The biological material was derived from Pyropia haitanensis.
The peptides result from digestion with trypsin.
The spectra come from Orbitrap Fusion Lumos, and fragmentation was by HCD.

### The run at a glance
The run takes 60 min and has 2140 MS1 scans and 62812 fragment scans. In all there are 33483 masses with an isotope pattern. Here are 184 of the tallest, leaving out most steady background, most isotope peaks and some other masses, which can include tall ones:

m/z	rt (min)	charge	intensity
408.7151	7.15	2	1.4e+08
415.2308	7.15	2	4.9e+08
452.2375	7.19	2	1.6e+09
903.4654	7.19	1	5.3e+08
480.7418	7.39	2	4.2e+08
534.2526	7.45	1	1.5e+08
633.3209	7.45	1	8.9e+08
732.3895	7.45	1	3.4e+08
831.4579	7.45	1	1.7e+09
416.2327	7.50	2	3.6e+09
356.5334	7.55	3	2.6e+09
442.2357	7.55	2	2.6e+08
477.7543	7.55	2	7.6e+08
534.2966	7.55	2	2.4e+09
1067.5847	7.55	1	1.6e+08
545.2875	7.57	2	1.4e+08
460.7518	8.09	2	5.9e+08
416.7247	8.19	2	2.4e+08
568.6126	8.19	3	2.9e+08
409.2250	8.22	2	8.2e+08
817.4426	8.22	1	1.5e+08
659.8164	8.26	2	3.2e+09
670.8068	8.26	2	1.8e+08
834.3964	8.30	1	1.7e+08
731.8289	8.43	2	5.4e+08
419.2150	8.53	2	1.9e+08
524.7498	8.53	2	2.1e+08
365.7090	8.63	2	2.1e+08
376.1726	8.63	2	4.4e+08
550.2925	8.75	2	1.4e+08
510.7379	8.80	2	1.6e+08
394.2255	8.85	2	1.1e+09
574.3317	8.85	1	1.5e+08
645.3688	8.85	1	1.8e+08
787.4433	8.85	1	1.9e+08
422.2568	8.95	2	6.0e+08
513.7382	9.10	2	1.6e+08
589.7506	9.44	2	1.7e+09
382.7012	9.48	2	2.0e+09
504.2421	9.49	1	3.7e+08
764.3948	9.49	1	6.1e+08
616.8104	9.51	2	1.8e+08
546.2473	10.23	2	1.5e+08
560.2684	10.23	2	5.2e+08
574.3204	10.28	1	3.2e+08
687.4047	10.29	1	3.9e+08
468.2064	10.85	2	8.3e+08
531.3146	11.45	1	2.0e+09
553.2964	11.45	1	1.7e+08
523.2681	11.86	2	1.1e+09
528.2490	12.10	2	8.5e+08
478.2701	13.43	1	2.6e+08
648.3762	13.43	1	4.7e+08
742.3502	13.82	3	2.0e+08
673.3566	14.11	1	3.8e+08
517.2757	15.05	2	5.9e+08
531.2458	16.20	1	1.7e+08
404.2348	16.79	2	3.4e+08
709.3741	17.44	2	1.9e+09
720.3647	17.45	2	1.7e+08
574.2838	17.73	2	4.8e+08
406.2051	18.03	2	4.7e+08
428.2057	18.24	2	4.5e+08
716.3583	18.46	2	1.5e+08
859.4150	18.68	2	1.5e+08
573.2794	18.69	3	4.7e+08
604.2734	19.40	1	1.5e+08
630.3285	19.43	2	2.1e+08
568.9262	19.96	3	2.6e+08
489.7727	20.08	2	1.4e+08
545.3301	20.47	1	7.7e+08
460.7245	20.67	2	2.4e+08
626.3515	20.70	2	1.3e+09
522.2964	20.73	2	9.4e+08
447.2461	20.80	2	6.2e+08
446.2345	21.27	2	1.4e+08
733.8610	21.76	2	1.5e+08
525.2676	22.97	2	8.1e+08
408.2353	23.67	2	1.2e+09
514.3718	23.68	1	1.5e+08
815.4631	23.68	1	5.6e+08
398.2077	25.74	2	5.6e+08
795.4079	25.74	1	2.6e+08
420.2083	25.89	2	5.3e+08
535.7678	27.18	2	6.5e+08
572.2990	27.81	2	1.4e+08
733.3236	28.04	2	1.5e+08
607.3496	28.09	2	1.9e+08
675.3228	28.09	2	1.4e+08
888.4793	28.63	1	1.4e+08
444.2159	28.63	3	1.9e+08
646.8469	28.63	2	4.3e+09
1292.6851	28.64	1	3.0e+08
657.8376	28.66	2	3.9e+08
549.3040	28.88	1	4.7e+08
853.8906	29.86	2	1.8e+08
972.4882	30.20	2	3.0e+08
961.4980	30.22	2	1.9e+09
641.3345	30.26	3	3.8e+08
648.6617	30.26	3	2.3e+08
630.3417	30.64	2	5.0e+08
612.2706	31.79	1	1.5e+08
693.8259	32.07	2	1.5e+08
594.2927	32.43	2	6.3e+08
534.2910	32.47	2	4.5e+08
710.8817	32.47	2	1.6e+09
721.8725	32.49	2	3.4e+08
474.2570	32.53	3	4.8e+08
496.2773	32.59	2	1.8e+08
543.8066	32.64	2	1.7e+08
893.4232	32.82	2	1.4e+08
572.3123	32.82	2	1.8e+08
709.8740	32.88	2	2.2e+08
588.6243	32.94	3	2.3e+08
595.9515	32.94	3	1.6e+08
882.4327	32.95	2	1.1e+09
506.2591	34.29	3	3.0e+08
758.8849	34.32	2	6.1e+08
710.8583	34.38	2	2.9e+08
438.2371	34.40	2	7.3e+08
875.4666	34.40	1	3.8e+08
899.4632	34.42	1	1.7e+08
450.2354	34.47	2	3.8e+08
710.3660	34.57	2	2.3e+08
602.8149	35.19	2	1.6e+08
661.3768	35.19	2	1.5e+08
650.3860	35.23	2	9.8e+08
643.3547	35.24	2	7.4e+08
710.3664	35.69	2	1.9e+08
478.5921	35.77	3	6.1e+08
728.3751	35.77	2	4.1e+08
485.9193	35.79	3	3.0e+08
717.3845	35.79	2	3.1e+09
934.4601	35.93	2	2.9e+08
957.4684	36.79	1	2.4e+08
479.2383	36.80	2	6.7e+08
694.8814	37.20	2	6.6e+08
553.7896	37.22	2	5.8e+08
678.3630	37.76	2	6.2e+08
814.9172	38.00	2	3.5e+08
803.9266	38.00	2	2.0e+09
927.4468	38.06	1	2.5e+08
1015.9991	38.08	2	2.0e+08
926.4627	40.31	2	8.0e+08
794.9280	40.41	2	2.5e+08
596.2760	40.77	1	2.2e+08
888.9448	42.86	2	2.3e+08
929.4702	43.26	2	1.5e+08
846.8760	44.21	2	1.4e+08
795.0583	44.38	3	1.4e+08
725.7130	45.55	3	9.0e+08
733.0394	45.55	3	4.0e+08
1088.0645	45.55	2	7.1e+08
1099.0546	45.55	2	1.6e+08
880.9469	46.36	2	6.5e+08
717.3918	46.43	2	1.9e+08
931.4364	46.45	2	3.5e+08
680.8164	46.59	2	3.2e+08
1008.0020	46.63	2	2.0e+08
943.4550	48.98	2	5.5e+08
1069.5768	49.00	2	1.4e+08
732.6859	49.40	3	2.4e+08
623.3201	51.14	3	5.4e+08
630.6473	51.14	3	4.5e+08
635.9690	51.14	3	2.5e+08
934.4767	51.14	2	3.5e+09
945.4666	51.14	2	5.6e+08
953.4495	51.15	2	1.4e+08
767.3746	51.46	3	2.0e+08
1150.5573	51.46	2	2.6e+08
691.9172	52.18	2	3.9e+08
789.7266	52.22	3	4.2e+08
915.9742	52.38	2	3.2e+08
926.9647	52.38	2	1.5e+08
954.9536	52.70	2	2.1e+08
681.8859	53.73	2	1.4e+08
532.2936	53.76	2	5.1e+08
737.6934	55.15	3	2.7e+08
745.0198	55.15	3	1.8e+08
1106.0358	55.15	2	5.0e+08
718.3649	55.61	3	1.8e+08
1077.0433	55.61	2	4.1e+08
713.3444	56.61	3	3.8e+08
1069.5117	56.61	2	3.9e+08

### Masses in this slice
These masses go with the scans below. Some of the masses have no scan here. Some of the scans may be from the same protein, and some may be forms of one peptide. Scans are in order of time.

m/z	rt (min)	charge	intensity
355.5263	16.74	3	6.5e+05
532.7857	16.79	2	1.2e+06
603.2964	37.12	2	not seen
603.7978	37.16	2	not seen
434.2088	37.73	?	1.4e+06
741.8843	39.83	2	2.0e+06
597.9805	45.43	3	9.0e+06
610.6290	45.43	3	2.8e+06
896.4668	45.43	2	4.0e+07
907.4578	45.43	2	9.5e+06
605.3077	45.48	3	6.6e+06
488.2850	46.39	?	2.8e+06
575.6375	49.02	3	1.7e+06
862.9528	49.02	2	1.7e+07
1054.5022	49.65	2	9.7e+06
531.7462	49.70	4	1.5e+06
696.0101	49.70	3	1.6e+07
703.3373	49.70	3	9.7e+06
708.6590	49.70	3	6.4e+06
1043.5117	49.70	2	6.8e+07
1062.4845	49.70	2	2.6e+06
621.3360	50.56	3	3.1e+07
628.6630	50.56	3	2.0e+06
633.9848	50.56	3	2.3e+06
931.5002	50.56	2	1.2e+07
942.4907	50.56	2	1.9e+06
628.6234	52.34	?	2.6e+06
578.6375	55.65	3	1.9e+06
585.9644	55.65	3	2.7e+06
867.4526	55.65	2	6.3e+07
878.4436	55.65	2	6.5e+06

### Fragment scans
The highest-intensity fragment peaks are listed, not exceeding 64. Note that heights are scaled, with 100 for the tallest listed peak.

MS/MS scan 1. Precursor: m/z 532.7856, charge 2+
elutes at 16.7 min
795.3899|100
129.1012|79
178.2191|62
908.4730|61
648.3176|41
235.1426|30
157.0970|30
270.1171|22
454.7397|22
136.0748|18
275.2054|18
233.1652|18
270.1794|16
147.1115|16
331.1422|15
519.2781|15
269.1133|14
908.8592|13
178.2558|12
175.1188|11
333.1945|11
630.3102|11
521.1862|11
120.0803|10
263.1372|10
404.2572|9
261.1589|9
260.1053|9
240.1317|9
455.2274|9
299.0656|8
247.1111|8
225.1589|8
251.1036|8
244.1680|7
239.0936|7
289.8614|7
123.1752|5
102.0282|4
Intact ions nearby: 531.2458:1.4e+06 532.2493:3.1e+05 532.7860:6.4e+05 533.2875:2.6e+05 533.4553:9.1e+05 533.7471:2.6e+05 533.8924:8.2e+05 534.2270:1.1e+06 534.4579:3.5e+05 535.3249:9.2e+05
Peak assignments:
  147.1115 y1 +K
  275.2054 y2 +K
  404.2572 y3 +E
  519.2781 y4 +D
  648.3176 y5 +E
  795.3899 y6 +F
  908.4730 y7 +L
  454.7397 y7^2+
  157.0970 b2 +GV
  270.1794 b3 +L
  630.3102 y5-H2O
  129.1012 a2
  233.1652 LF-CO internal
  261.1589 LF internal
  521.1862 FEDE internal
  120.0803 imm. F
Match: GVLFEDEKK
Confidence in the match: confident, 99%
Source protein: Uncharacterized protein (I4F81_011311, A0ACC3CG33, Pyropia yezoensis)

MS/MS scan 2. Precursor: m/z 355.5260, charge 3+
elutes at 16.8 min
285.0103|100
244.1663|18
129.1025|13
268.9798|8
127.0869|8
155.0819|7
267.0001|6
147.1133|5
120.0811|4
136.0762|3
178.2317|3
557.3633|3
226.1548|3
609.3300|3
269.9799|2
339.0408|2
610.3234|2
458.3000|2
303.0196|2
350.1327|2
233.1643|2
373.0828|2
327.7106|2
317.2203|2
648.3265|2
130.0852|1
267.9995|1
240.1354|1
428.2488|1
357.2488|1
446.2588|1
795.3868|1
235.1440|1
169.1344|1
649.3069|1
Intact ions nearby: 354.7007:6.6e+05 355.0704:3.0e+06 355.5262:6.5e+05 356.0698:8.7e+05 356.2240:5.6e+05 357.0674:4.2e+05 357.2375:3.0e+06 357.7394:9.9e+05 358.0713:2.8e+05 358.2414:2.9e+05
The same neutral mass as scan 1, at another charge and at about the same time. Shared peaks include scan 1's y1, y5 and y6.
Peak assignments:
  147.1133 y1 +K
  648.3265 y5
  795.3868 y6 +F
  130.0852 y1-NH3
  129.1025 a2
  120.0811 imm. F
Match: GVLFEDEKK
Confidence in the match: fairly confident, 90%
Source protein: Uncharacterized protein (I4F81_011311, A0ACC3CG33, Pyropia yezoensis)

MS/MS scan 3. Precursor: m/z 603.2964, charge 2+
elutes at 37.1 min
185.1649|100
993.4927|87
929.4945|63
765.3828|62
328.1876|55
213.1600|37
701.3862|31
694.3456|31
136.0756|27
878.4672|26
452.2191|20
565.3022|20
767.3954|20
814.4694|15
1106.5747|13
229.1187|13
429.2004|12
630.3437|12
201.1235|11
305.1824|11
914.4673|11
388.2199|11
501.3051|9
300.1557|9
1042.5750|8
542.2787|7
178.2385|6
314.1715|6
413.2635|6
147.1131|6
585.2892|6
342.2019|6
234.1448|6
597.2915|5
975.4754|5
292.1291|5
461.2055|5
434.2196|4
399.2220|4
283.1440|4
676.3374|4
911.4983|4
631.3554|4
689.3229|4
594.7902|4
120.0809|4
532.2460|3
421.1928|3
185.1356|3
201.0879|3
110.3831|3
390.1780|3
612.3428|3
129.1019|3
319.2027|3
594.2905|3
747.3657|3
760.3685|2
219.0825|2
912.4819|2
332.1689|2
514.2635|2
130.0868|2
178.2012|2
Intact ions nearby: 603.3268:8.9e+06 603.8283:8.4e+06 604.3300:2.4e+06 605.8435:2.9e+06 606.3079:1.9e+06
Peak assignments:
  147.1131 y1 +K
  319.2027 y3 +TA
  434.2196 y4 +D
  597.2915 y5 +Y
  767.3954 y7 +GL
  914.4673 y8 +F
  292.1291 b3 +GAY
  129.1019 y1-H2O
  130.0868 y1-NH3
  201.1235 y2-NH3
  421.1928 b4-H2O
  594.2905 prec-H2O^2+
  594.7902 prec-NH3^2+
  120.0809 imm. F
  136.0756 imm. Y
Match: GAYFGLYDTAK
Confidence in the match: fairly confident, 90%
Source protein: Uncharacterized protein (I4F81_011311, A0ACC3CG33, Pyropia yezoensis)

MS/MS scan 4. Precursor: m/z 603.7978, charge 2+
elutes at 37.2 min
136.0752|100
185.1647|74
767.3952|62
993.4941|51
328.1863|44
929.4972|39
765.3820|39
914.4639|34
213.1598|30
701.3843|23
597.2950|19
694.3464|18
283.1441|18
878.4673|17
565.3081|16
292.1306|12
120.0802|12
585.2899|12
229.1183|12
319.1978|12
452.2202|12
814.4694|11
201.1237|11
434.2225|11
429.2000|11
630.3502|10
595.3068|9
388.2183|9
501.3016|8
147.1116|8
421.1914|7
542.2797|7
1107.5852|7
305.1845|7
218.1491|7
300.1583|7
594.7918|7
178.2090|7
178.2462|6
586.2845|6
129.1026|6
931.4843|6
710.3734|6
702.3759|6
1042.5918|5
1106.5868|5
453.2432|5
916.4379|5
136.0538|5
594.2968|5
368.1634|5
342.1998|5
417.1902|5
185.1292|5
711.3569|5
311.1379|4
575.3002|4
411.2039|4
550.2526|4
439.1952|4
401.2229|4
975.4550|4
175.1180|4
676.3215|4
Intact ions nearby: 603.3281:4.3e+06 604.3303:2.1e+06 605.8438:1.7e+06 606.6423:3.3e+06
Peak assignments:
  147.1116 y1 +K
  218.1491 y2 +A
  319.1978 y3 +T
  434.2225 y4 +D
  597.2950 y5 +Y
  710.3734 y6 +L
  767.3952 y7 +G
  914.4639 y8 +F
  292.1306 b3 +GAY
  439.1952 b4 +F
  129.1026 y1-H2O
  201.1237 y2-NH3
  417.1902 y4-NH3
  421.1914 b4-H2O
  411.2039 a4
  594.2968 prec-H2O^2+
  594.7918 prec-NH3^2+
  368.1634 YFG internal
  120.0802 imm. F
  136.0752 imm. Y
Match: GAYFGLYDTAK as its M+1 isotope
Confidence in the match: confident, 99%
Source protein: Uncharacterized protein (I4F81_011311, A0ACC3CG33, Pyropia yezoensis)

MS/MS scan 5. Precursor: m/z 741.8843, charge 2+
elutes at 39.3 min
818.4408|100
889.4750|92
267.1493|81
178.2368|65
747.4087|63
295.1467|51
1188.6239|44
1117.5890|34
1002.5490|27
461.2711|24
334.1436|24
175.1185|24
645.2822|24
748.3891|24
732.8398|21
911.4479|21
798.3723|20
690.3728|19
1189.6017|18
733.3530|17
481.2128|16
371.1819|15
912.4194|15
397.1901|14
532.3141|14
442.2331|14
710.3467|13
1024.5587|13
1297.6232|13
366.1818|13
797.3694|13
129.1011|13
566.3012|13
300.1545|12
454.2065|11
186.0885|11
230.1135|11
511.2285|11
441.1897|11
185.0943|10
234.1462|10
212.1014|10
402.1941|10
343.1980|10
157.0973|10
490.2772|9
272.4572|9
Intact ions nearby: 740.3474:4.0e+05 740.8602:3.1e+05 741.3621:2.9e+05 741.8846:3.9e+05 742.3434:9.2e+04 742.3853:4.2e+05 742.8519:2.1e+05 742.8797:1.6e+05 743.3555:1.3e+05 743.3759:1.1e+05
Peak assignments:
  234.1462 y2 +SK
  461.2711 y5 +GGI
  532.3141 y6 +A
  690.3728 y8 +GT
  747.4087 y9 +G
  818.4408 y10 +A
  889.4750 y11 +A
  1002.5490 y12 +L
  1117.5890 y13 +D
  1188.6239 y14 +A
  295.1467 b2 +FF
  366.1818 b3 +A
  481.2128 b4 +D
  129.1011 y1-H2O
  267.1493 a2
  186.0885 AGG internal
  230.1135 GTA internal
  300.1545 ADL internal
  334.1436 FAD internal
Match: FFADLAAGGTAGGISK
Confidence in the match: confident, 99%
Source protein: Uncharacterized protein (I4F81_011311, A0ACC3CG33, Pyropia yezoensis)

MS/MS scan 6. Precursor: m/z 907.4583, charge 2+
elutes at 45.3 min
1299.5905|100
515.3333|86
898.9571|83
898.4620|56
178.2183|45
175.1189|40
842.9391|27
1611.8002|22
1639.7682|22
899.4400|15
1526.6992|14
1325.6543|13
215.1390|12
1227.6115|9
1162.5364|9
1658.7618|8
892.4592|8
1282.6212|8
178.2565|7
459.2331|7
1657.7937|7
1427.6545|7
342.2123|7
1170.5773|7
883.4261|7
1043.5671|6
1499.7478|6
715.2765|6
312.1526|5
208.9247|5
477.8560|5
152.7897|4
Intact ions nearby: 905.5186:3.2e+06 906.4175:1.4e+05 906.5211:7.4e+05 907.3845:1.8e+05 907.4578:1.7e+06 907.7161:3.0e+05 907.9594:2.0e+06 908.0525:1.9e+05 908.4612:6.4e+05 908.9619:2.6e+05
Peak assignments: no ion series assigned
Match: unidentified

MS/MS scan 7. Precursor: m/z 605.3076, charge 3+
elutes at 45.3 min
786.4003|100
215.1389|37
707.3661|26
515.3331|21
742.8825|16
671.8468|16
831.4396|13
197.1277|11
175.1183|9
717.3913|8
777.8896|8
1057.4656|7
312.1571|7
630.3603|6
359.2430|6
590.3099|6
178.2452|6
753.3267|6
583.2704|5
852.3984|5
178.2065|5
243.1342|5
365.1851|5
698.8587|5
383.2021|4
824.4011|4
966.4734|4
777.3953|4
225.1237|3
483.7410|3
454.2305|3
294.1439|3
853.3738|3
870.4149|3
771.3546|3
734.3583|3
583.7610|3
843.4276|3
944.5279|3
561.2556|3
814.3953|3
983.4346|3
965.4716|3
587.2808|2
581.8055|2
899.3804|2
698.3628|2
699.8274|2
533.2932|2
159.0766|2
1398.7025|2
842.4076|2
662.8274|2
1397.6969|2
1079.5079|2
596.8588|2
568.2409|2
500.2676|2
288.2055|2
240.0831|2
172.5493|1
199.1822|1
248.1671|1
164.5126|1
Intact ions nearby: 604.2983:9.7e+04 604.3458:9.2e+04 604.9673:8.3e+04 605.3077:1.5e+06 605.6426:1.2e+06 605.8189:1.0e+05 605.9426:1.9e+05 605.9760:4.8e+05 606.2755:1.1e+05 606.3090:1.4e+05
Peak assignments: no ion series assigned
Match: no reliable match

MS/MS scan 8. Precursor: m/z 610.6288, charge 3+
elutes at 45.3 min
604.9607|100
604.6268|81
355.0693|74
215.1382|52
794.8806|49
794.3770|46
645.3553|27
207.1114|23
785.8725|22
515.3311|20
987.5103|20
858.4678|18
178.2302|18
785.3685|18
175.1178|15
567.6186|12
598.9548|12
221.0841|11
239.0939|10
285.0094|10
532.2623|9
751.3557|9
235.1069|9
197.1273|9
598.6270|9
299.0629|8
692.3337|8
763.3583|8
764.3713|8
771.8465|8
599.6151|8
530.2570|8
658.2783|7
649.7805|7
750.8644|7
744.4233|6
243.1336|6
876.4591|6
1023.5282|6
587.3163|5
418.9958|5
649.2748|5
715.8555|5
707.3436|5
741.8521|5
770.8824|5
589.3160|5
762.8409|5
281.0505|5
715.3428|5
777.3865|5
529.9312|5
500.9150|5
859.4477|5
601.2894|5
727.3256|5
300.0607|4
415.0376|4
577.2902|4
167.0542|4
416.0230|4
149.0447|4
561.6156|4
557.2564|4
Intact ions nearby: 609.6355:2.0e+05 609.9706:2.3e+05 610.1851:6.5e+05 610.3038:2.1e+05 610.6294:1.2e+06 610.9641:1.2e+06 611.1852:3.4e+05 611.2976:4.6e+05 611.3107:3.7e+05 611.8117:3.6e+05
Peak assignments: no ion series assigned
Match: unknown

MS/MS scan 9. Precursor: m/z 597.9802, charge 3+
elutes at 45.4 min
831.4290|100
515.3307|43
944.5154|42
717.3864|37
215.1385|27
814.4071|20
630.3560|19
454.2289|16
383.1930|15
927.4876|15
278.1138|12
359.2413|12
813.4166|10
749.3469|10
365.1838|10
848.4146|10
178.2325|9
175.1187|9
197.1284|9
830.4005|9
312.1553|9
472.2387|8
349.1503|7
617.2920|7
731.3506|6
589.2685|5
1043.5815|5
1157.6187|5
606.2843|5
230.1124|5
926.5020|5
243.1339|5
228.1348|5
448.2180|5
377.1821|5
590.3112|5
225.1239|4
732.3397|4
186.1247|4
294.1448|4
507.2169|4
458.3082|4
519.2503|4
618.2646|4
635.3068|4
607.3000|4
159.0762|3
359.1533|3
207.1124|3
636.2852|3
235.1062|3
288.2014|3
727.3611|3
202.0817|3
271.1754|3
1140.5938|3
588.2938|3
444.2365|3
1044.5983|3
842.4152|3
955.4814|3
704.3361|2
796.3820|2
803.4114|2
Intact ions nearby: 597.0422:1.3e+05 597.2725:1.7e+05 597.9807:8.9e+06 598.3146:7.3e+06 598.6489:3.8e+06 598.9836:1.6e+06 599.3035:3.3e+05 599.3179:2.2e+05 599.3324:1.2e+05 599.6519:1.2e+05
Peak assignments:
  175.1187 y1 +R
  288.2014 y2 +L
  359.2413 y3 +A
  458.3082 y4 +V
  515.3307 y5 +G
  630.3560 y6 +D
  717.3864 y7 +S
  831.4290 y8 +N
  944.5154 y9 +L
  1043.5815 y10 +V
  1157.6187 y11 +N
  243.1339 b2 +EI
  472.2387 b5 +SAA
  635.3068 b6 +Y
  749.3469 b7 +N
  848.4146 b8 +V
  271.1754 y2-NH3
  813.4166 y8-H2O
  814.4071 y8-NH3
  926.5020 y9-H2O
  927.4876 y9-NH3
  1140.5938 y11-NH3
  225.1239 b2-H2O
  312.1553 b3-H2O
  383.1930 b4-H2O
  454.2289 b5-H2O
  617.2920 b6-H2O
  830.4005 b8-H2O
  215.1385 a2
  159.0762 SA internal
  202.0817 NS internal
  207.1124 AY-CO internal
  228.1348 LN internal
  230.1124 SAA internal
  235.1062 AY internal
  278.1138 YN internal
  349.1503 AYN internal
  359.1533 SDGV internal
  377.1821 YNV internal
  448.2180 AYNV internal
Match: EISAAYNVLNSDGVALR
Confidence in the match: confident, 99%
Source protein: Putative peroxiredoxin ycf42 (ycf42, Q1XDL4, Pyropia yezoensis)

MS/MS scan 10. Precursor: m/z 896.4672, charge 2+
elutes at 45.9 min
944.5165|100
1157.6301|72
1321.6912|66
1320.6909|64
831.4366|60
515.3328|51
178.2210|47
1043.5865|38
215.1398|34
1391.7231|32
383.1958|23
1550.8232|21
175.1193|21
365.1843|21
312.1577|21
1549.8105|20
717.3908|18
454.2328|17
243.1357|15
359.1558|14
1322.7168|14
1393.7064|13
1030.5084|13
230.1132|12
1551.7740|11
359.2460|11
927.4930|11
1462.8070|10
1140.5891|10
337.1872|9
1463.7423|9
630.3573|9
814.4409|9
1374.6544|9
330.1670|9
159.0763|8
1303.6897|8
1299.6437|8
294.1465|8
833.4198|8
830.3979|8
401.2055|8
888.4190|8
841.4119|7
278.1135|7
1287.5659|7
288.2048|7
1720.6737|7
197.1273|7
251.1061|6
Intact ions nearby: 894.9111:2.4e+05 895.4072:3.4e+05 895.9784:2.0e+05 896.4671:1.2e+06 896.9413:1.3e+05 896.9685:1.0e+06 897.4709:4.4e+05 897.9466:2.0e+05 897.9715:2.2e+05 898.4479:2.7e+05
The same neutral mass as scan 9, in a different charge state and at about the same time. The peaks in common include scan 9's y3, y5, y6, y7, y8, y9, y10 and y11.
Peak assignments:
  175.1193 y1 +R
  288.2048 y2 +L
  359.2460 y3 +A
  515.3328 y5 +GV
  630.3573 y6 +D
  717.3908 y7 +S
  831.4366 y8 +N
  944.5165 y9 +L
  1043.5865 y10 +V
  1157.6301 y11 +N
  1320.6909 y12 +Y
  1391.7231 y13 +A
  1549.8105 y15 +SA
  243.1357 b2 +EI
  330.1670 b3 +S
  401.2055 b4 +A
  927.4930 y9-NH3
  1140.5891 y11-NH3
  1303.6897 y12-NH3
  312.1577 b3-H2O
  383.1958 b4-H2O
  454.2328 b5-H2O
  830.3979 b8-H2O
  215.1398 a2
  159.0763 SA internal
  230.1132 SAA internal
  278.1135 YN internal
  359.1558 SDGV internal
  1321.6912 y12 iso1
  1550.8232 y15 iso1
Match: EISAAYNVLNSDGVALR
Confidence in the match: confident, 99%
Source protein: Putative peroxiredoxin ycf42 (ycf42, Q1XDL4, Pyropia yezoensis)

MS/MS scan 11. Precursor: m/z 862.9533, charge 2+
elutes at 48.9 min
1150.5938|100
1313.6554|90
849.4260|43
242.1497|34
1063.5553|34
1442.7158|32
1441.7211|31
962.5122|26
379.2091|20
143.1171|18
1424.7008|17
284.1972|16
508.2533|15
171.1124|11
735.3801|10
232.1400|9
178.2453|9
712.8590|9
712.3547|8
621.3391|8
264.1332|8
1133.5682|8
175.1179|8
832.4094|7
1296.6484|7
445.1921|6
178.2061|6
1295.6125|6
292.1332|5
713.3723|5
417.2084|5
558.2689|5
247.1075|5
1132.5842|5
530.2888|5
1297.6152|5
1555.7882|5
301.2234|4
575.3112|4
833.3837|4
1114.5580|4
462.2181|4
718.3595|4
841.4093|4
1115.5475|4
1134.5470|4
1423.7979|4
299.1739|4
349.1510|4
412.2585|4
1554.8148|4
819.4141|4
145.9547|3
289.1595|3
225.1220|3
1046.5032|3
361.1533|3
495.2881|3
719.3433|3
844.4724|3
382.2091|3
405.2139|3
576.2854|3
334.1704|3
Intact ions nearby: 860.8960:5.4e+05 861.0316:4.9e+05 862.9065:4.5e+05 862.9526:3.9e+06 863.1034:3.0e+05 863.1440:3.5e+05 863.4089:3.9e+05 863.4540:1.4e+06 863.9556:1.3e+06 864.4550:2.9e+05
Peak assignments:
  175.1179 y1 +R
  232.1400 y2 +G
  379.2091 y3 +F
  508.2533 y4 +E
  621.3391 y5 +L
  735.3801 y6 +N
  849.4260 y7 +N
  962.5122 y8 +I
  1063.5553 y9 +T
  1150.5938 y10 +S
  1313.6554 y11 +Y
  1441.7211 y12 +Q
  1554.8148 y13 +I
  171.1124 b2 +GI
  284.1972 b3 +I
  412.2585 b4 +Q
  575.3112 b5 +Y
  718.3595 y6-NH3
  832.4094 y7-NH3
  1132.5842 y10-H2O
  1133.5682 y10-NH3
  1424.7008 y12-NH3
  712.3547 y12-H2O^2+
  143.1171 a2
  242.1497 IQ internal
  405.2139 IQY internal
  712.8590 y12-H2O^2+ iso1
  1442.7158 y12 iso1
Match: GIIQYSTINNLEFGR
Confidence in the match: confident, 99%
Source protein: Putative peroxiredoxin ycf42 (ycf42, Q1XDL4, Pyropia yezoensis)

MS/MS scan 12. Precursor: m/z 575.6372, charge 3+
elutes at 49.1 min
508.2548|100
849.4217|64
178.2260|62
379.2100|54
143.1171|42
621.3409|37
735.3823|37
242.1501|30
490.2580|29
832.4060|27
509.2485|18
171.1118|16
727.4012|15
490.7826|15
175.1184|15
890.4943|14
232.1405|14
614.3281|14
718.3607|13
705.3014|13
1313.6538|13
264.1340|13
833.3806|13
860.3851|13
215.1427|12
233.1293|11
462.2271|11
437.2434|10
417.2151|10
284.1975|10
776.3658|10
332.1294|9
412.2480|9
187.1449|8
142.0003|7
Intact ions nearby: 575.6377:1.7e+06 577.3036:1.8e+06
The same neutral mass as scan 11, in a different charge state and at about the same time. The peaks in common include scan 11's y1, y2, y3, y4, y5, y6, y7 and y11.
Peak assignments:
  175.1184 y1 +R
  232.1405 y2 +G
  379.2100 y3 +F
  508.2548 y4 +E
  621.3409 y5 +L
  735.3823 y6 +N
  849.4217 y7 +N
  1313.6538 y11
  171.1118 b2 +GI
  284.1975 b3 +I
  412.2480 b4 +Q
  718.3607 y6-NH3
  832.4060 y7-NH3
  143.1171 a2
  242.1501 IQ internal
Match: GIIQYSTINNLEFGR
Confidence in the match: confident, 99%
Source protein: Putative peroxiredoxin ycf42 (ycf42, Q1XDL4, Pyropia yezoensis)

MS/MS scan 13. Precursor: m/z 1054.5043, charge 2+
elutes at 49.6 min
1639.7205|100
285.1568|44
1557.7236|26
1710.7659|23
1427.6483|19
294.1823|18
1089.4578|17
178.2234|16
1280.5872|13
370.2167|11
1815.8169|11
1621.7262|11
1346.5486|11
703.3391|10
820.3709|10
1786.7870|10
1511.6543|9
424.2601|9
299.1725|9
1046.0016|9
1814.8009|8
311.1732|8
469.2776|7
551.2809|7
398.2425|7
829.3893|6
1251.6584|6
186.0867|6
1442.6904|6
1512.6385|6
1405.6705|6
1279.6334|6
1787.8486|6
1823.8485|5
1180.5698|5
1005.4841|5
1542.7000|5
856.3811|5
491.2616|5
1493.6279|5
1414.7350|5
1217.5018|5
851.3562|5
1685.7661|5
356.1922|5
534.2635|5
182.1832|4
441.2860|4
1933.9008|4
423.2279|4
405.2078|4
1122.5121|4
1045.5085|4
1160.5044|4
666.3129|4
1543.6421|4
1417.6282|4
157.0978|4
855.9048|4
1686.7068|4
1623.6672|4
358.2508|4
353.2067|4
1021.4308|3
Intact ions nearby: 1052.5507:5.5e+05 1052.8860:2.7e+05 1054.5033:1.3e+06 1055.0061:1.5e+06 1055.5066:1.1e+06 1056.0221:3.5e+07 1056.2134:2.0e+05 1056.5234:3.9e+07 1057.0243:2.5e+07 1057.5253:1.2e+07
Peak assignments:
  294.1823 y2 +FK
  423.2279 y3 +E
  551.2809 y4 +Q
  666.3129 y5 +D
  1405.6705 y12
  1542.7000 y13 +D(+21.98)
  1639.7205 y14 +P
  820.3709 y14^2+
  1710.7659 y15 +A
  1823.8485 y16 +L
  157.0978 b2 +VG
  285.1568 b3 +Q
  398.2425 b4 +L
  469.2776 b5 +A
  703.3391 b7 +PD(+21.98)
  1180.5698 b12
  1279.6334 b13 +V
  1442.6904 b14 +Y
  1557.7236 b15 +D
  1685.7661 b16 +Q
  1814.8009 b17 +E
  405.2078 y3-H2O
  534.2635 y4-NH3
  1621.7262 y14-H2O
  1933.9008 y17-H2O
  441.2860 a5
  1045.5085 prec-H2O^2+
  1046.0016 prec-NH3^2+
  186.0867 GQ internal
  299.1725 GQL internal
  1815.8169 b17 iso1
Match: VGQLAPDFSATAVYDQEFK, carrying a sodium ion in place of a proton (+21.982 Da) at an undetermined site
Confidence in the match: fairly confident, 90%
Source protein: Putative peroxiredoxin ycf42 (ycf42, Q1XDL4, Pyropia yezoensis)

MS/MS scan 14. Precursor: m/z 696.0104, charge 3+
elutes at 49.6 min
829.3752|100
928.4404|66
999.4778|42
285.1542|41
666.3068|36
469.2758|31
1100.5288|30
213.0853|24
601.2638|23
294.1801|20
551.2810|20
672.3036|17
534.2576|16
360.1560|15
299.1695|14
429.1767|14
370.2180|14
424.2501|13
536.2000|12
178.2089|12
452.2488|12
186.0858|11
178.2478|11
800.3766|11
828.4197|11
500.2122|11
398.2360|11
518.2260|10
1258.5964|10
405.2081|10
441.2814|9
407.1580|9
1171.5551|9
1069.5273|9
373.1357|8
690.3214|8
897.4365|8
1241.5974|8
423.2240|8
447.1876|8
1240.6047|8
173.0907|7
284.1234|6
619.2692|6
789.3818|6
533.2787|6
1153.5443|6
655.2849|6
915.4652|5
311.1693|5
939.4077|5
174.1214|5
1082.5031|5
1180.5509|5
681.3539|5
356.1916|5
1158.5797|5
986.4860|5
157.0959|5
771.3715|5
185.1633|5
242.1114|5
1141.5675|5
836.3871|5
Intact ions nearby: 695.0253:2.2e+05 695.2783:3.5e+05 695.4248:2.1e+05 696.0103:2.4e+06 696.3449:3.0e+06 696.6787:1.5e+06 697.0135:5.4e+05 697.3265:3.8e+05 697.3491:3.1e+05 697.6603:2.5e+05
Relative to scan 13, the neutral mass is about 21.98 Da lighter. The peaks in common include that scan's b2, b3, b4, b5, y2, y3, y4 and y5. Moved by the same mass: that scan's b7 to 681.3539, b12 to 1158.5797.
Peak assignments:
  294.1801 y2 +FK
  423.2240 y3 +E
  551.2810 y4 +Q
  666.3068 y5 +D
  829.3752 y6 +Y
  928.4404 y7 +V
  999.4778 y8 +A
  1100.5288 y9 +T
  1171.5551 y10 +A
  1258.5964 y11 +S
  157.0959 b2 +VG
  285.1542 b3 +Q
  398.2360 b4 +L
  469.2758 b5 +A
  681.3539 b7 +PD
  828.4197 b8 +F
  915.4652 b9 +S
  986.4860 b10 +A
  1158.5797 b12 +TA
  405.2081 y3-H2O
  533.2787 y4-H2O
  534.2576 y4-NH3
  1082.5031 y9-H2O
  1153.5443 y10-H2O
  800.3766 y14-H2O^2+
  836.3871 y15-NH3^2+
  452.2488 b5-NH3
  897.4365 b9-H2O
  1069.5273 b11-H2O
  1141.5675 b12-NH3
  1240.6047 b13-NH3
  441.2814 a5
  690.3214 prec-NH3^3+
  173.0907 AT internal
  186.0858 GQ internal
  213.0853 PD internal
  284.1234 APD internal
  299.1695 GQL internal
  360.1560 PDF internal
  373.1357 DQE internal
  407.1580 YDQ internal
  447.1876 PDFS internal
  518.2260 PDFSA internal
  536.2000 YDQE internal
  619.2692 PDFSAT internal
  1241.5974 b13-NH3 iso1
Match: VGQLAPDFSATAVYDQEFK
Confidence in the match: confident, 99%
Source protein: Putative peroxiredoxin ycf42 (ycf42, Q1XDL4, Pyropia yezoensis)

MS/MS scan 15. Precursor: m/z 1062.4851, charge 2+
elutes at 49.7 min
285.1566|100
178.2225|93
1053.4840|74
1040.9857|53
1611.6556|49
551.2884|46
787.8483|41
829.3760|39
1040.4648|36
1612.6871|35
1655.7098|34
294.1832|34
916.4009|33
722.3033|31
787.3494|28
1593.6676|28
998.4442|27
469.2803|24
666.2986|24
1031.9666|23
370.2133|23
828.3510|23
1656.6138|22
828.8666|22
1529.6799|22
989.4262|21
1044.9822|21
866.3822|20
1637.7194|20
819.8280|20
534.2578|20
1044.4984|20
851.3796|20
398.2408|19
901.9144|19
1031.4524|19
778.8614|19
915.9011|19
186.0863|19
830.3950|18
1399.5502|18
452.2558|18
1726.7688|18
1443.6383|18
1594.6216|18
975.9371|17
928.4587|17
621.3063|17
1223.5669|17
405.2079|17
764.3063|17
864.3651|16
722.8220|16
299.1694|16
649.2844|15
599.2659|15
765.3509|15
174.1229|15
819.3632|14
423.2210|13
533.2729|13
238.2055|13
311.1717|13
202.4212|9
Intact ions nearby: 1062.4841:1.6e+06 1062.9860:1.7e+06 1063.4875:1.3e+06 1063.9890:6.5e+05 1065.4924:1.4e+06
Peak assignments: no ion series assigned
Match: unidentified

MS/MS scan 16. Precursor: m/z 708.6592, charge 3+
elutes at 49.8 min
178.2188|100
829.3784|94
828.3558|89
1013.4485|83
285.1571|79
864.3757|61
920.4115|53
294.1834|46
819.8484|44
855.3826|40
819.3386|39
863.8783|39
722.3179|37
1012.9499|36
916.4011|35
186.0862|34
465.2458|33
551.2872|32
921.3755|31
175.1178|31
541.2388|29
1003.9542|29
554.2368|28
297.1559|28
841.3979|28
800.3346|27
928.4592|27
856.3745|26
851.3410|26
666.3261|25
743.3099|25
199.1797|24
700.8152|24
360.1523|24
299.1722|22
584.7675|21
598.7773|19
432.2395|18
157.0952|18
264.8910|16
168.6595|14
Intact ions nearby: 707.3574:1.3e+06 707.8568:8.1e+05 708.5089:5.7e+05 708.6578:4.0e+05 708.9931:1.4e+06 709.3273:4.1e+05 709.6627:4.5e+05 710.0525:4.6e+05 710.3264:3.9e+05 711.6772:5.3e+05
Against scan 14, this peptide measures about 37.95 Da heavier. Shared peaks include scan 14's b2, b3, y2, y4, y6 and y7.
Peak assignments:
  294.1834 y2 +FK
  551.2872 y4 +QE
  666.3261 y5 +D
  829.3784 y6 +Y
  928.4592 y7 +V
  828.3558 y14^2+
  863.8783 y15^2+ +A
  920.4115 y16^2+ +L
  1012.9499 y18^2+ +GQ
  157.0952 b2 +VG
  285.1571 b3 +Q
  819.3386 y14-H2O^2+
  819.8484 y14-NH3^2+
  1003.9542 y18-H2O^2+
  299.1722 GQL internal
  864.3757 y15^2+ iso1
  1013.4485 y18^2+ iso1
Match: VGQLAPDFSATAVYDQEFK + a calcium ion in place of two protons (+37.947 Da) (site open)
Confidence in the match: fairly confident, 90%
Source protein: Putative peroxiredoxin ycf42 (ycf42, Q1XDL4, Pyropia yezoensis)

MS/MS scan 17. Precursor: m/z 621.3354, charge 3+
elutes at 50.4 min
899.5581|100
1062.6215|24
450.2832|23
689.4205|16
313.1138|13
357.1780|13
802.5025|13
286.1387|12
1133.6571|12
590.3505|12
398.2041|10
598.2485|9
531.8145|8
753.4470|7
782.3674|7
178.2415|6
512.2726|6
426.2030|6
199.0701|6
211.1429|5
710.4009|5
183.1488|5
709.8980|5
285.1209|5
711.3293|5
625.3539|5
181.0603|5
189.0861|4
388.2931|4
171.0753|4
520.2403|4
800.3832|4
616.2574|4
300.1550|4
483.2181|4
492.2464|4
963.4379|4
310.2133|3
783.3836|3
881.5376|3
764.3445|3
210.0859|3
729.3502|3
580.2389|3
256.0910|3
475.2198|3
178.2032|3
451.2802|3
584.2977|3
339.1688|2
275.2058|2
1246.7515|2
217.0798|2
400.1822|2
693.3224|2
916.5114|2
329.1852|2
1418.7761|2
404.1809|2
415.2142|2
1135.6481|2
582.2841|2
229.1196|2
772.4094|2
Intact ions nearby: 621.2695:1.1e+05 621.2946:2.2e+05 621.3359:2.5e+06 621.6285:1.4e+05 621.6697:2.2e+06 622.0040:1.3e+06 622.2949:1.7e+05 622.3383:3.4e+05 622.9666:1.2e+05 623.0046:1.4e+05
Peak assignments:
  275.2058 y2 +KK
  388.2931 y3 +L
  590.3505 y5 +SD
  689.4205 y6 +V
  802.5025 y7 +L
  899.5581 y8 +P
  450.2832 y8^2+
  1062.6215 y9 +Y
  531.8145 y9^2+
  1133.6571 y10 +A
  1246.7515 y11 +L
  1418.7761 y13 +GD
  709.8980 y13^2+
  217.0798 b2 +ES
  616.2574 b7
  729.3502 b8 +L
  800.3832 b9 +A
  963.4379 b10 +Y
  881.5376 y8-H2O
  199.0701 b2-H2O
  256.0910 b3-H2O
  313.1138 b4-H2O
  426.2030 b5-H2O
  483.2181 b6-H2O
  598.2485 b7-H2O
  711.3293 b8-H2O
  782.3674 b9-H2O
  189.0861 a2
  183.1488 PL-CO internal
  211.1429 PL internal
  229.1196 DL internal
  286.1387 LGD internal
  300.1550 DLA internal
  310.2133 PLV internal
  357.1780 GDLA internal
  512.2726 PLVSD internal
  625.3539 PLVSDL internal
  710.4009 y13^2+ iso1
Match: ESGGLGDLAYPLVSDLKK
Confidence in the match: confident, 99%
Source protein: a variant or close relative of Putative peroxiredoxin ycf42 (ycf42, Q1XDL4, Pyropia yezoensis)

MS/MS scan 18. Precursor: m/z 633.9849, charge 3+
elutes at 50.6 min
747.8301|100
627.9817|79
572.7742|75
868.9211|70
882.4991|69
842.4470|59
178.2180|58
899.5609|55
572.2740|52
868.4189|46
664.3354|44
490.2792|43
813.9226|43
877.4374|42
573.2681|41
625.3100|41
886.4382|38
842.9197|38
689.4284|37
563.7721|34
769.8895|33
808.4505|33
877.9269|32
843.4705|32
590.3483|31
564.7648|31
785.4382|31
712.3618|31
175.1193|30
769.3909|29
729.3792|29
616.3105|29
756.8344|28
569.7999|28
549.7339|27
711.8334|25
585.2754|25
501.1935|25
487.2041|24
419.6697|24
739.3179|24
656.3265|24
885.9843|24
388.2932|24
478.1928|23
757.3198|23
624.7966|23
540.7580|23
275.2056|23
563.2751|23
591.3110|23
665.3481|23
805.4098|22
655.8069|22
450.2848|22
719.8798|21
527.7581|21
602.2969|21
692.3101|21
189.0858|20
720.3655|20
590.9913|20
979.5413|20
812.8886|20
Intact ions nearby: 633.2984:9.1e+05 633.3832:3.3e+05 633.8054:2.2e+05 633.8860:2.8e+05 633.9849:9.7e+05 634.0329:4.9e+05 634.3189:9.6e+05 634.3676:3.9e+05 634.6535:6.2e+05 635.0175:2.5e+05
Peak assignments:
  275.2056 y2 +KK
  388.2932 y3 +L
  590.3483 y5 +SD
  689.4284 y6 +V
  899.5609 y8 +PL
  450.2848 y8^2+
  813.9226 y15^2+
  842.4470 y16^2+ +G
  719.8798 y13-H2O^2+
  720.3655 y13-NH3^2+
  805.4098 y15-NH3^2+
  877.4374 y17-NH3^2+
  868.4189 b17-H2O^2+
  868.9211 b17-NH3^2+
  189.0858 a2
  627.9817 prec-H2O^3+
Match: ESGGLGDLAYPLVSDLKK, carrying a calcium ion in place of two protons (+37.947 Da) at an undetermined site
Confidence in the match: tentative, 40%
Source protein: a variant or close relative of Putative peroxiredoxin ycf42 (ycf42, Q1XDL4, Pyropia yezoensis), if the peptide is right

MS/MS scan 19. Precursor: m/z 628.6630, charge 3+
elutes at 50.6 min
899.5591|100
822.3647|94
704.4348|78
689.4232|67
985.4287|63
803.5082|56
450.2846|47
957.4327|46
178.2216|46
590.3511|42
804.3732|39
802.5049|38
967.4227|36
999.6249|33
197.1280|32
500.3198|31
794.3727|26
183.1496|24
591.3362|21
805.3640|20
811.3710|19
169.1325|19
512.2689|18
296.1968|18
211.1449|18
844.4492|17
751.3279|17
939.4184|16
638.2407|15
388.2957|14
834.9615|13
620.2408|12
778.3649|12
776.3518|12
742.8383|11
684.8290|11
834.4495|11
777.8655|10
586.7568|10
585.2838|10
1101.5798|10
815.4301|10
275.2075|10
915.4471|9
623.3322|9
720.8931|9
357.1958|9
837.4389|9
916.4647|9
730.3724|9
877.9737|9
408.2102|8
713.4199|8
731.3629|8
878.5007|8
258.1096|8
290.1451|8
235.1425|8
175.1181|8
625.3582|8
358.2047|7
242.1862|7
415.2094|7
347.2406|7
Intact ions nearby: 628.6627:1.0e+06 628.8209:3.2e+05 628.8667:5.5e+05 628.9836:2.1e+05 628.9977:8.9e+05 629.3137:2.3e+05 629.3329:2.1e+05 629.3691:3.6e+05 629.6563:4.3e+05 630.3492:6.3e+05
Compared with scan 17, this peptide measures about 21.98 Da heavier. Shared peaks include scan 17's y2, y3, y5, y6, y7, y8 and y8^2+. Shifted by that mass, divided by the ion's charge: that scan's b7 to 638.2407, b8 to 751.3279, b9 to 822.3647, b10 to 985.4287, y13^2+ to 720.8931.
Peak assignments:
  275.2075 y2 +KK
  388.2957 y3 +L
  590.3511 y5 +SD
  689.4232 y6 +V
  802.5049 y7 +L
  899.5591 y8 +P
  450.2846 y8^2+
  720.8931 y13^2+
  834.4495 y16^2+ +GGL
  877.9737 y17^2+ +S
  638.2407 b7
  751.3279 b8 +L
  822.3647 b9 +A
  985.4287 b10 +Y
  967.4227 b10-H2O
  794.3727 a9
  957.4327 a10
  183.1496 PL-CO internal
  211.1449 PL internal
  242.1862 LK internal
  625.3582 PLVSDL internal
Match: ESGGLGDLAYPLVSDLKK with a sodium ion in place of a proton (+21.982 Da) (unlocalised)
Confidence in the match: fairly confident, 90%
Source protein: a variant or close relative of Putative peroxiredoxin ycf42 (ycf42, Q1XDL4, Pyropia yezoensis)

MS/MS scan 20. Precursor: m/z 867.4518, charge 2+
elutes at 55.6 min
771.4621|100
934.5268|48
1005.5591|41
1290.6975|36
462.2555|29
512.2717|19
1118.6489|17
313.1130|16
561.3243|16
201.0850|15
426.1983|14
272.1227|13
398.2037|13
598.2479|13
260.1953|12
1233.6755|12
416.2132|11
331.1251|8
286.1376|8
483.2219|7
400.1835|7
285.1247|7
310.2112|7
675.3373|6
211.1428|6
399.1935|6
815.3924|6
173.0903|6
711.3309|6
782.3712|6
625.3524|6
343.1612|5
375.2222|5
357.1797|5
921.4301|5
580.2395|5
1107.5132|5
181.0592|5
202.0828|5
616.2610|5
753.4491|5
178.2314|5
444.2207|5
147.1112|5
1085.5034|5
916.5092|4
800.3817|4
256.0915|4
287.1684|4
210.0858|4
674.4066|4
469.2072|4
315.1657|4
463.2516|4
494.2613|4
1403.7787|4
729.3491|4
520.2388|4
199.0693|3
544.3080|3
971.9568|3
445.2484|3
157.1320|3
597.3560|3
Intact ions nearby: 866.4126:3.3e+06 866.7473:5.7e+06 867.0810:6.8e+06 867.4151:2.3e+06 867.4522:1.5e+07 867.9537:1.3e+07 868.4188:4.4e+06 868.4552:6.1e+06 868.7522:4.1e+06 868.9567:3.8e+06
Against scan 17, this peptide measures about 128.10 Da lighter. Shared peaks include scan 17's b7, b8 and b9. Shifted by that mass: that scan's y2 to 147.1112 (y1 here), y3 to 260.1953 (y2 here), y5 to 462.2555 (y4 here), y6 to 561.3243 (y5 here), y7 to 674.4066 (y6 here).
Peak assignments:
  147.1112 y1 +K
  260.1953 y2 +L
  375.2222 y3 +D
  462.2555 y4 +S
  561.3243 y5 +V
  674.4066 y6 +L
  771.4621 y7 +P
  934.5268 y8 +Y
  1005.5591 y9 +A
  1118.6489 y10 +L
  1233.6755 y11 +D
  1290.6975 y12 +G
  1403.7787 y13 +L
  331.1251 b4
  616.2610 b7 +LGD
  729.3491 b8 +L
  800.3817 b9 +A
  753.4491 y7-H2O
  916.5092 y8-H2O
  199.0693 b2-H2O
  256.0915 b3-H2O
  313.1130 b4-H2O
  426.1983 b5-H2O
  483.2219 b6-H2O
  598.2479 b7-H2O
  711.3309 b8-H2O
  782.3712 b9-H2O
  202.0828 SGG internal
  211.1428 PL internal
  286.1376 LGD internal
  310.2112 PLV internal
  315.1657 SGGL internal
  343.1612 GLGD internal
  357.1797 GDLA internal
  445.2484 LAYP internal
  512.2717 PLVSD internal
  625.3524 PLVSDL internal
Match: ESGGLGDLAYPLVSDLK
Confidence in the match: confident, 99%
Source protein: a variant or close relative of Putative peroxiredoxin ycf42 (ycf42, Q1XDL4, Pyropia yezoensis)

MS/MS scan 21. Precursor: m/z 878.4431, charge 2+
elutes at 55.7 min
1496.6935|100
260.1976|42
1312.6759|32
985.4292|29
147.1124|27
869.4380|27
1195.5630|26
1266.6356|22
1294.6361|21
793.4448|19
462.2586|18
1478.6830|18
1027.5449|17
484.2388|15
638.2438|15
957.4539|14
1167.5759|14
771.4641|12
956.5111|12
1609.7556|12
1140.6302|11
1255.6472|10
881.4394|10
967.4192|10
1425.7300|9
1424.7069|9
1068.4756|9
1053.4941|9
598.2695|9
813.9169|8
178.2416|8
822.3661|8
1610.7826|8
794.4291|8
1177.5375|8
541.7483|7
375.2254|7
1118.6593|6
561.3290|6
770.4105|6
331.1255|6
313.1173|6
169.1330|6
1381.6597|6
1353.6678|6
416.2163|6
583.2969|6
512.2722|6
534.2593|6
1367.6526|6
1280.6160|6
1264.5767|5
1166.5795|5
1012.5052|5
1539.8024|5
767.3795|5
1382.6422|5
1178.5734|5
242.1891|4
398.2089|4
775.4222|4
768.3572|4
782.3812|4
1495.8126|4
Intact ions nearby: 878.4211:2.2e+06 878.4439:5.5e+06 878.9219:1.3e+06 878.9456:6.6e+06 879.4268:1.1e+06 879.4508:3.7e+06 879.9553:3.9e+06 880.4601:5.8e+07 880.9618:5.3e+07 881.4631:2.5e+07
Compared with scan 20, this peptide measures about 21.98 Da heavier. The peaks in common include that scan's b4, y1, y2, y3, y4, y5, y7 and y10. Moved by the same mass: scan 20's b7 to 638.2438, b9 to 822.3661, y11 to 1255.6472, y12 to 1312.6759.
Peak assignments:
  147.1124 y1 +K
  260.1976 y2 +L
  375.2254 y3 +D
  462.2586 y4 +S
  561.3290 y5 +V
  771.4641 y7 +PL
  1118.6593 y10 +LAY
  1255.6472 y11 +D(+21.98)
  1312.6759 y12 +G
  1539.8024 y15 +GGL
  770.4105 y15^2+
  813.9169 y16^2+ +S
  331.1255 b4
  638.2438 b7 +LGD(+21.98)
  822.3661 b9 +LA
  985.4292 b10 +Y
  1195.5630 b12 +PL
  1294.6361 b13 +V
  1381.6597 b14 +S
  1496.6935 b15 +D
  1609.7556 b16 +L
  242.1891 y2-H2O
  313.1173 b4-H2O
  967.4192 b10-H2O
  1177.5375 b12-H2O
  1478.6830 b15-H2O
  1167.5759 a12
  1266.6356 a13
  1353.6678 a14
  869.4380 prec-H2O^2+
  512.2722 PLVSD internal
Match: ESGGLGDLAYPLVSDLK with a sodium ion in place of a proton (+21.982 Da) (unlocalised)
Confidence in the match: fairly confident, 90%
Source protein: a variant or close relative of Putative peroxiredoxin ycf42 (ycf42, Q1XDL4, Pyropia yezoensis)

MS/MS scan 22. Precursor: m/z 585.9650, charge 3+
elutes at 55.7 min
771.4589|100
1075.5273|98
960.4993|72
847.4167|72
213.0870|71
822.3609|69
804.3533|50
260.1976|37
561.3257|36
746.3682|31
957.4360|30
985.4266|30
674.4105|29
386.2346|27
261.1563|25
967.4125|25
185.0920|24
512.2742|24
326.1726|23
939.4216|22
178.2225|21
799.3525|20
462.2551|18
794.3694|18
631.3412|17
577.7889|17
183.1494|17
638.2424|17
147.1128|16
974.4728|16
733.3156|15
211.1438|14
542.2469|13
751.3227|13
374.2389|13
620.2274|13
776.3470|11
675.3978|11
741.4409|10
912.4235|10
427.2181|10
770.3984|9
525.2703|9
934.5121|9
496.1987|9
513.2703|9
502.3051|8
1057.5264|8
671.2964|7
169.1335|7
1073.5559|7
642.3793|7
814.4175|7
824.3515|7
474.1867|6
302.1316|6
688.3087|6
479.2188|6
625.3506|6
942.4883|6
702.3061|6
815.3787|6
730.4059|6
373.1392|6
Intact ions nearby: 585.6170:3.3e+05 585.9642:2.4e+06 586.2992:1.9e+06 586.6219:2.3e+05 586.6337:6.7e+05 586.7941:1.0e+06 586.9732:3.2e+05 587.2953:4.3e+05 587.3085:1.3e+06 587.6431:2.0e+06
The same neutral mass as scan 21, in a different charge state and at about the same time. Recurring here: that scan's b9, b10, y1, y2, y4, y5, y7 and y15^2+.
Peak assignments:
  147.1128 y1 +K
  260.1976 y2 +L
  462.2551 y4 +SD
  561.3257 y5 +V
  674.4105 y6 +L
  771.4589 y7 +P
  386.2346 y7^2+
  934.5121 y8 +Y
  770.3984 y15^2+
  638.2424 b7
  751.3227 b8 +L
  822.3609 b9 +A
  985.4266 b10 +Y
  620.2274 b7-H2O
  733.3156 b8-H2O
  804.3533 b9-H2O
  967.4125 b10-H2O
  794.3694 a9
  957.4360 a10
  512.2742 PLVSD internal
Match: ESGGLGDLAYPLVSDLK plus a sodium ion in place of a proton (+21.982 Da), site not determined
Confidence in the match: fairly confident, 90%
Source protein: a variant or close relative of Putative peroxiredoxin ycf42 (ycf42, Q1XDL4, Pyropia yezoensis)

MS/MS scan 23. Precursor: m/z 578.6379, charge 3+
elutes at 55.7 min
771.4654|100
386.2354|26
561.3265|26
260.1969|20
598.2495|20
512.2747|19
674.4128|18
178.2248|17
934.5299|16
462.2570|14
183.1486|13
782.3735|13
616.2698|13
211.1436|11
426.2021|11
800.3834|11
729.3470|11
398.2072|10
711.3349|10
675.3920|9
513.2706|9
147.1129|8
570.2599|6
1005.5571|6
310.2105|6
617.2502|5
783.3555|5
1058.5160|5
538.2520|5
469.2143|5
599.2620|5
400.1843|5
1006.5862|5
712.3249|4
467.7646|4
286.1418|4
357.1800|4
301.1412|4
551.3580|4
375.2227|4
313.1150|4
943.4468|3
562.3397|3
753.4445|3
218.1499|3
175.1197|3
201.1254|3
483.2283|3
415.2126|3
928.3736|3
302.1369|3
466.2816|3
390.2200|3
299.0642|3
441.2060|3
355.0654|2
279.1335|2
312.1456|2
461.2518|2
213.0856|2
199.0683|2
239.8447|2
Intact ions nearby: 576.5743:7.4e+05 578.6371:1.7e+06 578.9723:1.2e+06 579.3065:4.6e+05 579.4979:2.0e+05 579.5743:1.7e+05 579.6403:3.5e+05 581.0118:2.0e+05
Same neutral mass as scan 20, in a different charge state and at about the same time. Shared peaks include that scan's y2, y3, y4, y5, y6, y7, y8 and y9.
Peak assignments:
  147.1129 y1 +K
  260.1969 y2 +L
  375.2227 y3 +D
  462.2570 y4 +S
  561.3265 y5 +V
  674.4128 y6 +L
  771.4654 y7 +P
  386.2354 y7^2+
  934.5299 y8 +Y
  467.7646 y8^2+
  1005.5571 y9 +A
  729.3470 b8
  800.3834 b9 +A
  753.4445 y7-H2O
  199.0683 b2-H2O
  313.1150 b4-H2O
  426.2021 b5-H2O
  483.2283 b6-H2O
  598.2495 b7-H2O
  711.3349 b8-H2O
  782.3735 b9-H2O
  183.1486 PL-CO internal
  211.1436 PL internal
  286.1418 LGD internal
  302.1369 VSD internal
  357.1800 GDLA internal
  512.2747 PLVSD internal
Match: ESGGLGDLAYPLVSDLK
Confidence in the match: confident, 99%
Source protein: a variant or close relative of Putative peroxiredoxin ycf42 (ycf42, Q1XDL4, Pyropia yezoensis)

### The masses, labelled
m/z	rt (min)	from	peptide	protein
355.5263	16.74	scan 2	GVLFEDEKK	Uncharacterized protein (A0ACC3CG33)
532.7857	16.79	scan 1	GVLFEDEKK	Uncharacterized protein (A0ACC3CG33)
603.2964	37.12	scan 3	GAYFGLYDTAK	Uncharacterized protein (A0ACC3CG33)
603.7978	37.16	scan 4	GAYFGLYDTAK as its M+1 isotope	Uncharacterized protein (A0ACC3CG33)
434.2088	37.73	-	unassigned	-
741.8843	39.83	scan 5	FFADLAAGGTAGGISK	Uncharacterized protein (A0ACC3CG33)
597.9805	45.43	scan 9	EISAAYNVLNSDGVALR	ycf42
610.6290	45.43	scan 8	unassigned	-
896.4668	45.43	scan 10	EISAAYNVLNSDGVALR	ycf42
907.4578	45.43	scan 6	unassigned	-
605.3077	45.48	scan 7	unassigned	-
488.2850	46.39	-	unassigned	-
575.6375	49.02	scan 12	GIIQYSTINNLEFGR	ycf42
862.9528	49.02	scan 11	GIIQYSTINNLEFGR	ycf42
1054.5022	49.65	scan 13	VGQLAPDFSATAVYDQEFK plus a sodium ion in place of a proton (+21.982 Da), site not determined	ycf42
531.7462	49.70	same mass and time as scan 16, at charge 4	VGQLAPDFSATAVYDQEFK with a calcium ion in place of two protons (+37.947 Da); the site is not settled	ycf42
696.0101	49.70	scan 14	VGQLAPDFSATAVYDQEFK	ycf42
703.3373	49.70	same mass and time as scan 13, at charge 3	VGQLAPDFSATAVYDQEFK, carrying a sodium ion in place of a proton (+21.982 Da) at an undetermined site	ycf42
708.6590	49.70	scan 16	VGQLAPDFSATAVYDQEFK with a calcium ion in place of two protons (+37.947 Da) (unlocalised)	ycf42
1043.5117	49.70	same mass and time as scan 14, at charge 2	VGQLAPDFSATAVYDQEFK	ycf42
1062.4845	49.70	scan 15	unassigned	-
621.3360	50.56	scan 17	ESGGLGDLAYPLVSDLKK	a variant or close relative of ycf42
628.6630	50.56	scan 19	ESGGLGDLAYPLVSDLKK plus a sodium ion in place of a proton (+21.982 Da), site not determined	a variant or close relative of ycf42
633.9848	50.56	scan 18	ESGGLGDLAYPLVSDLKK with a calcium ion in place of two protons (+37.947 Da); the site is not settled (only a guess)	a variant or close relative of ycf42, if the peptide is right
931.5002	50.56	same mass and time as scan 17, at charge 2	ESGGLGDLAYPLVSDLKK	a variant or close relative of ycf42
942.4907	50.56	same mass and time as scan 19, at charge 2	ESGGLGDLAYPLVSDLKK and a sodium ion in place of a proton (+21.982 Da), position not fixed by the fragments	a variant or close relative of ycf42
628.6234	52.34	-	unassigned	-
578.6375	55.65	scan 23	ESGGLGDLAYPLVSDLK	a variant or close relative of ycf42
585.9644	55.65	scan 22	ESGGLGDLAYPLVSDLK, carrying a sodium ion in place of a proton (+21.982 Da) at an undetermined site	a variant or close relative of ycf42
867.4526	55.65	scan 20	ESGGLGDLAYPLVSDLK	a variant or close relative of ycf42
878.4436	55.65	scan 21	ESGGLGDLAYPLVSDLK plus a sodium ion in place of a proton (+21.982 Da), site not determined	a variant or close relative of ycf42

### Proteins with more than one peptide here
- Scans 1, 2, 3, 4 and 5: 3 peptides of Uncharacterized protein (I4F81_011311, A0ACC3CG33, Pyropia yezoensis). These scans cover residues 75-90 and 256-275 of its 368 residues.
- Scans 9, 10, 11, 12, 13, 14, 16, 17, 19, 20, 21, 22 and 23: 5 peptides of Putative peroxiredoxin ycf42 (ycf42, Q1XDL4, Pyropia yezoensis) or of its close relatives. Scan 18 may belong here too.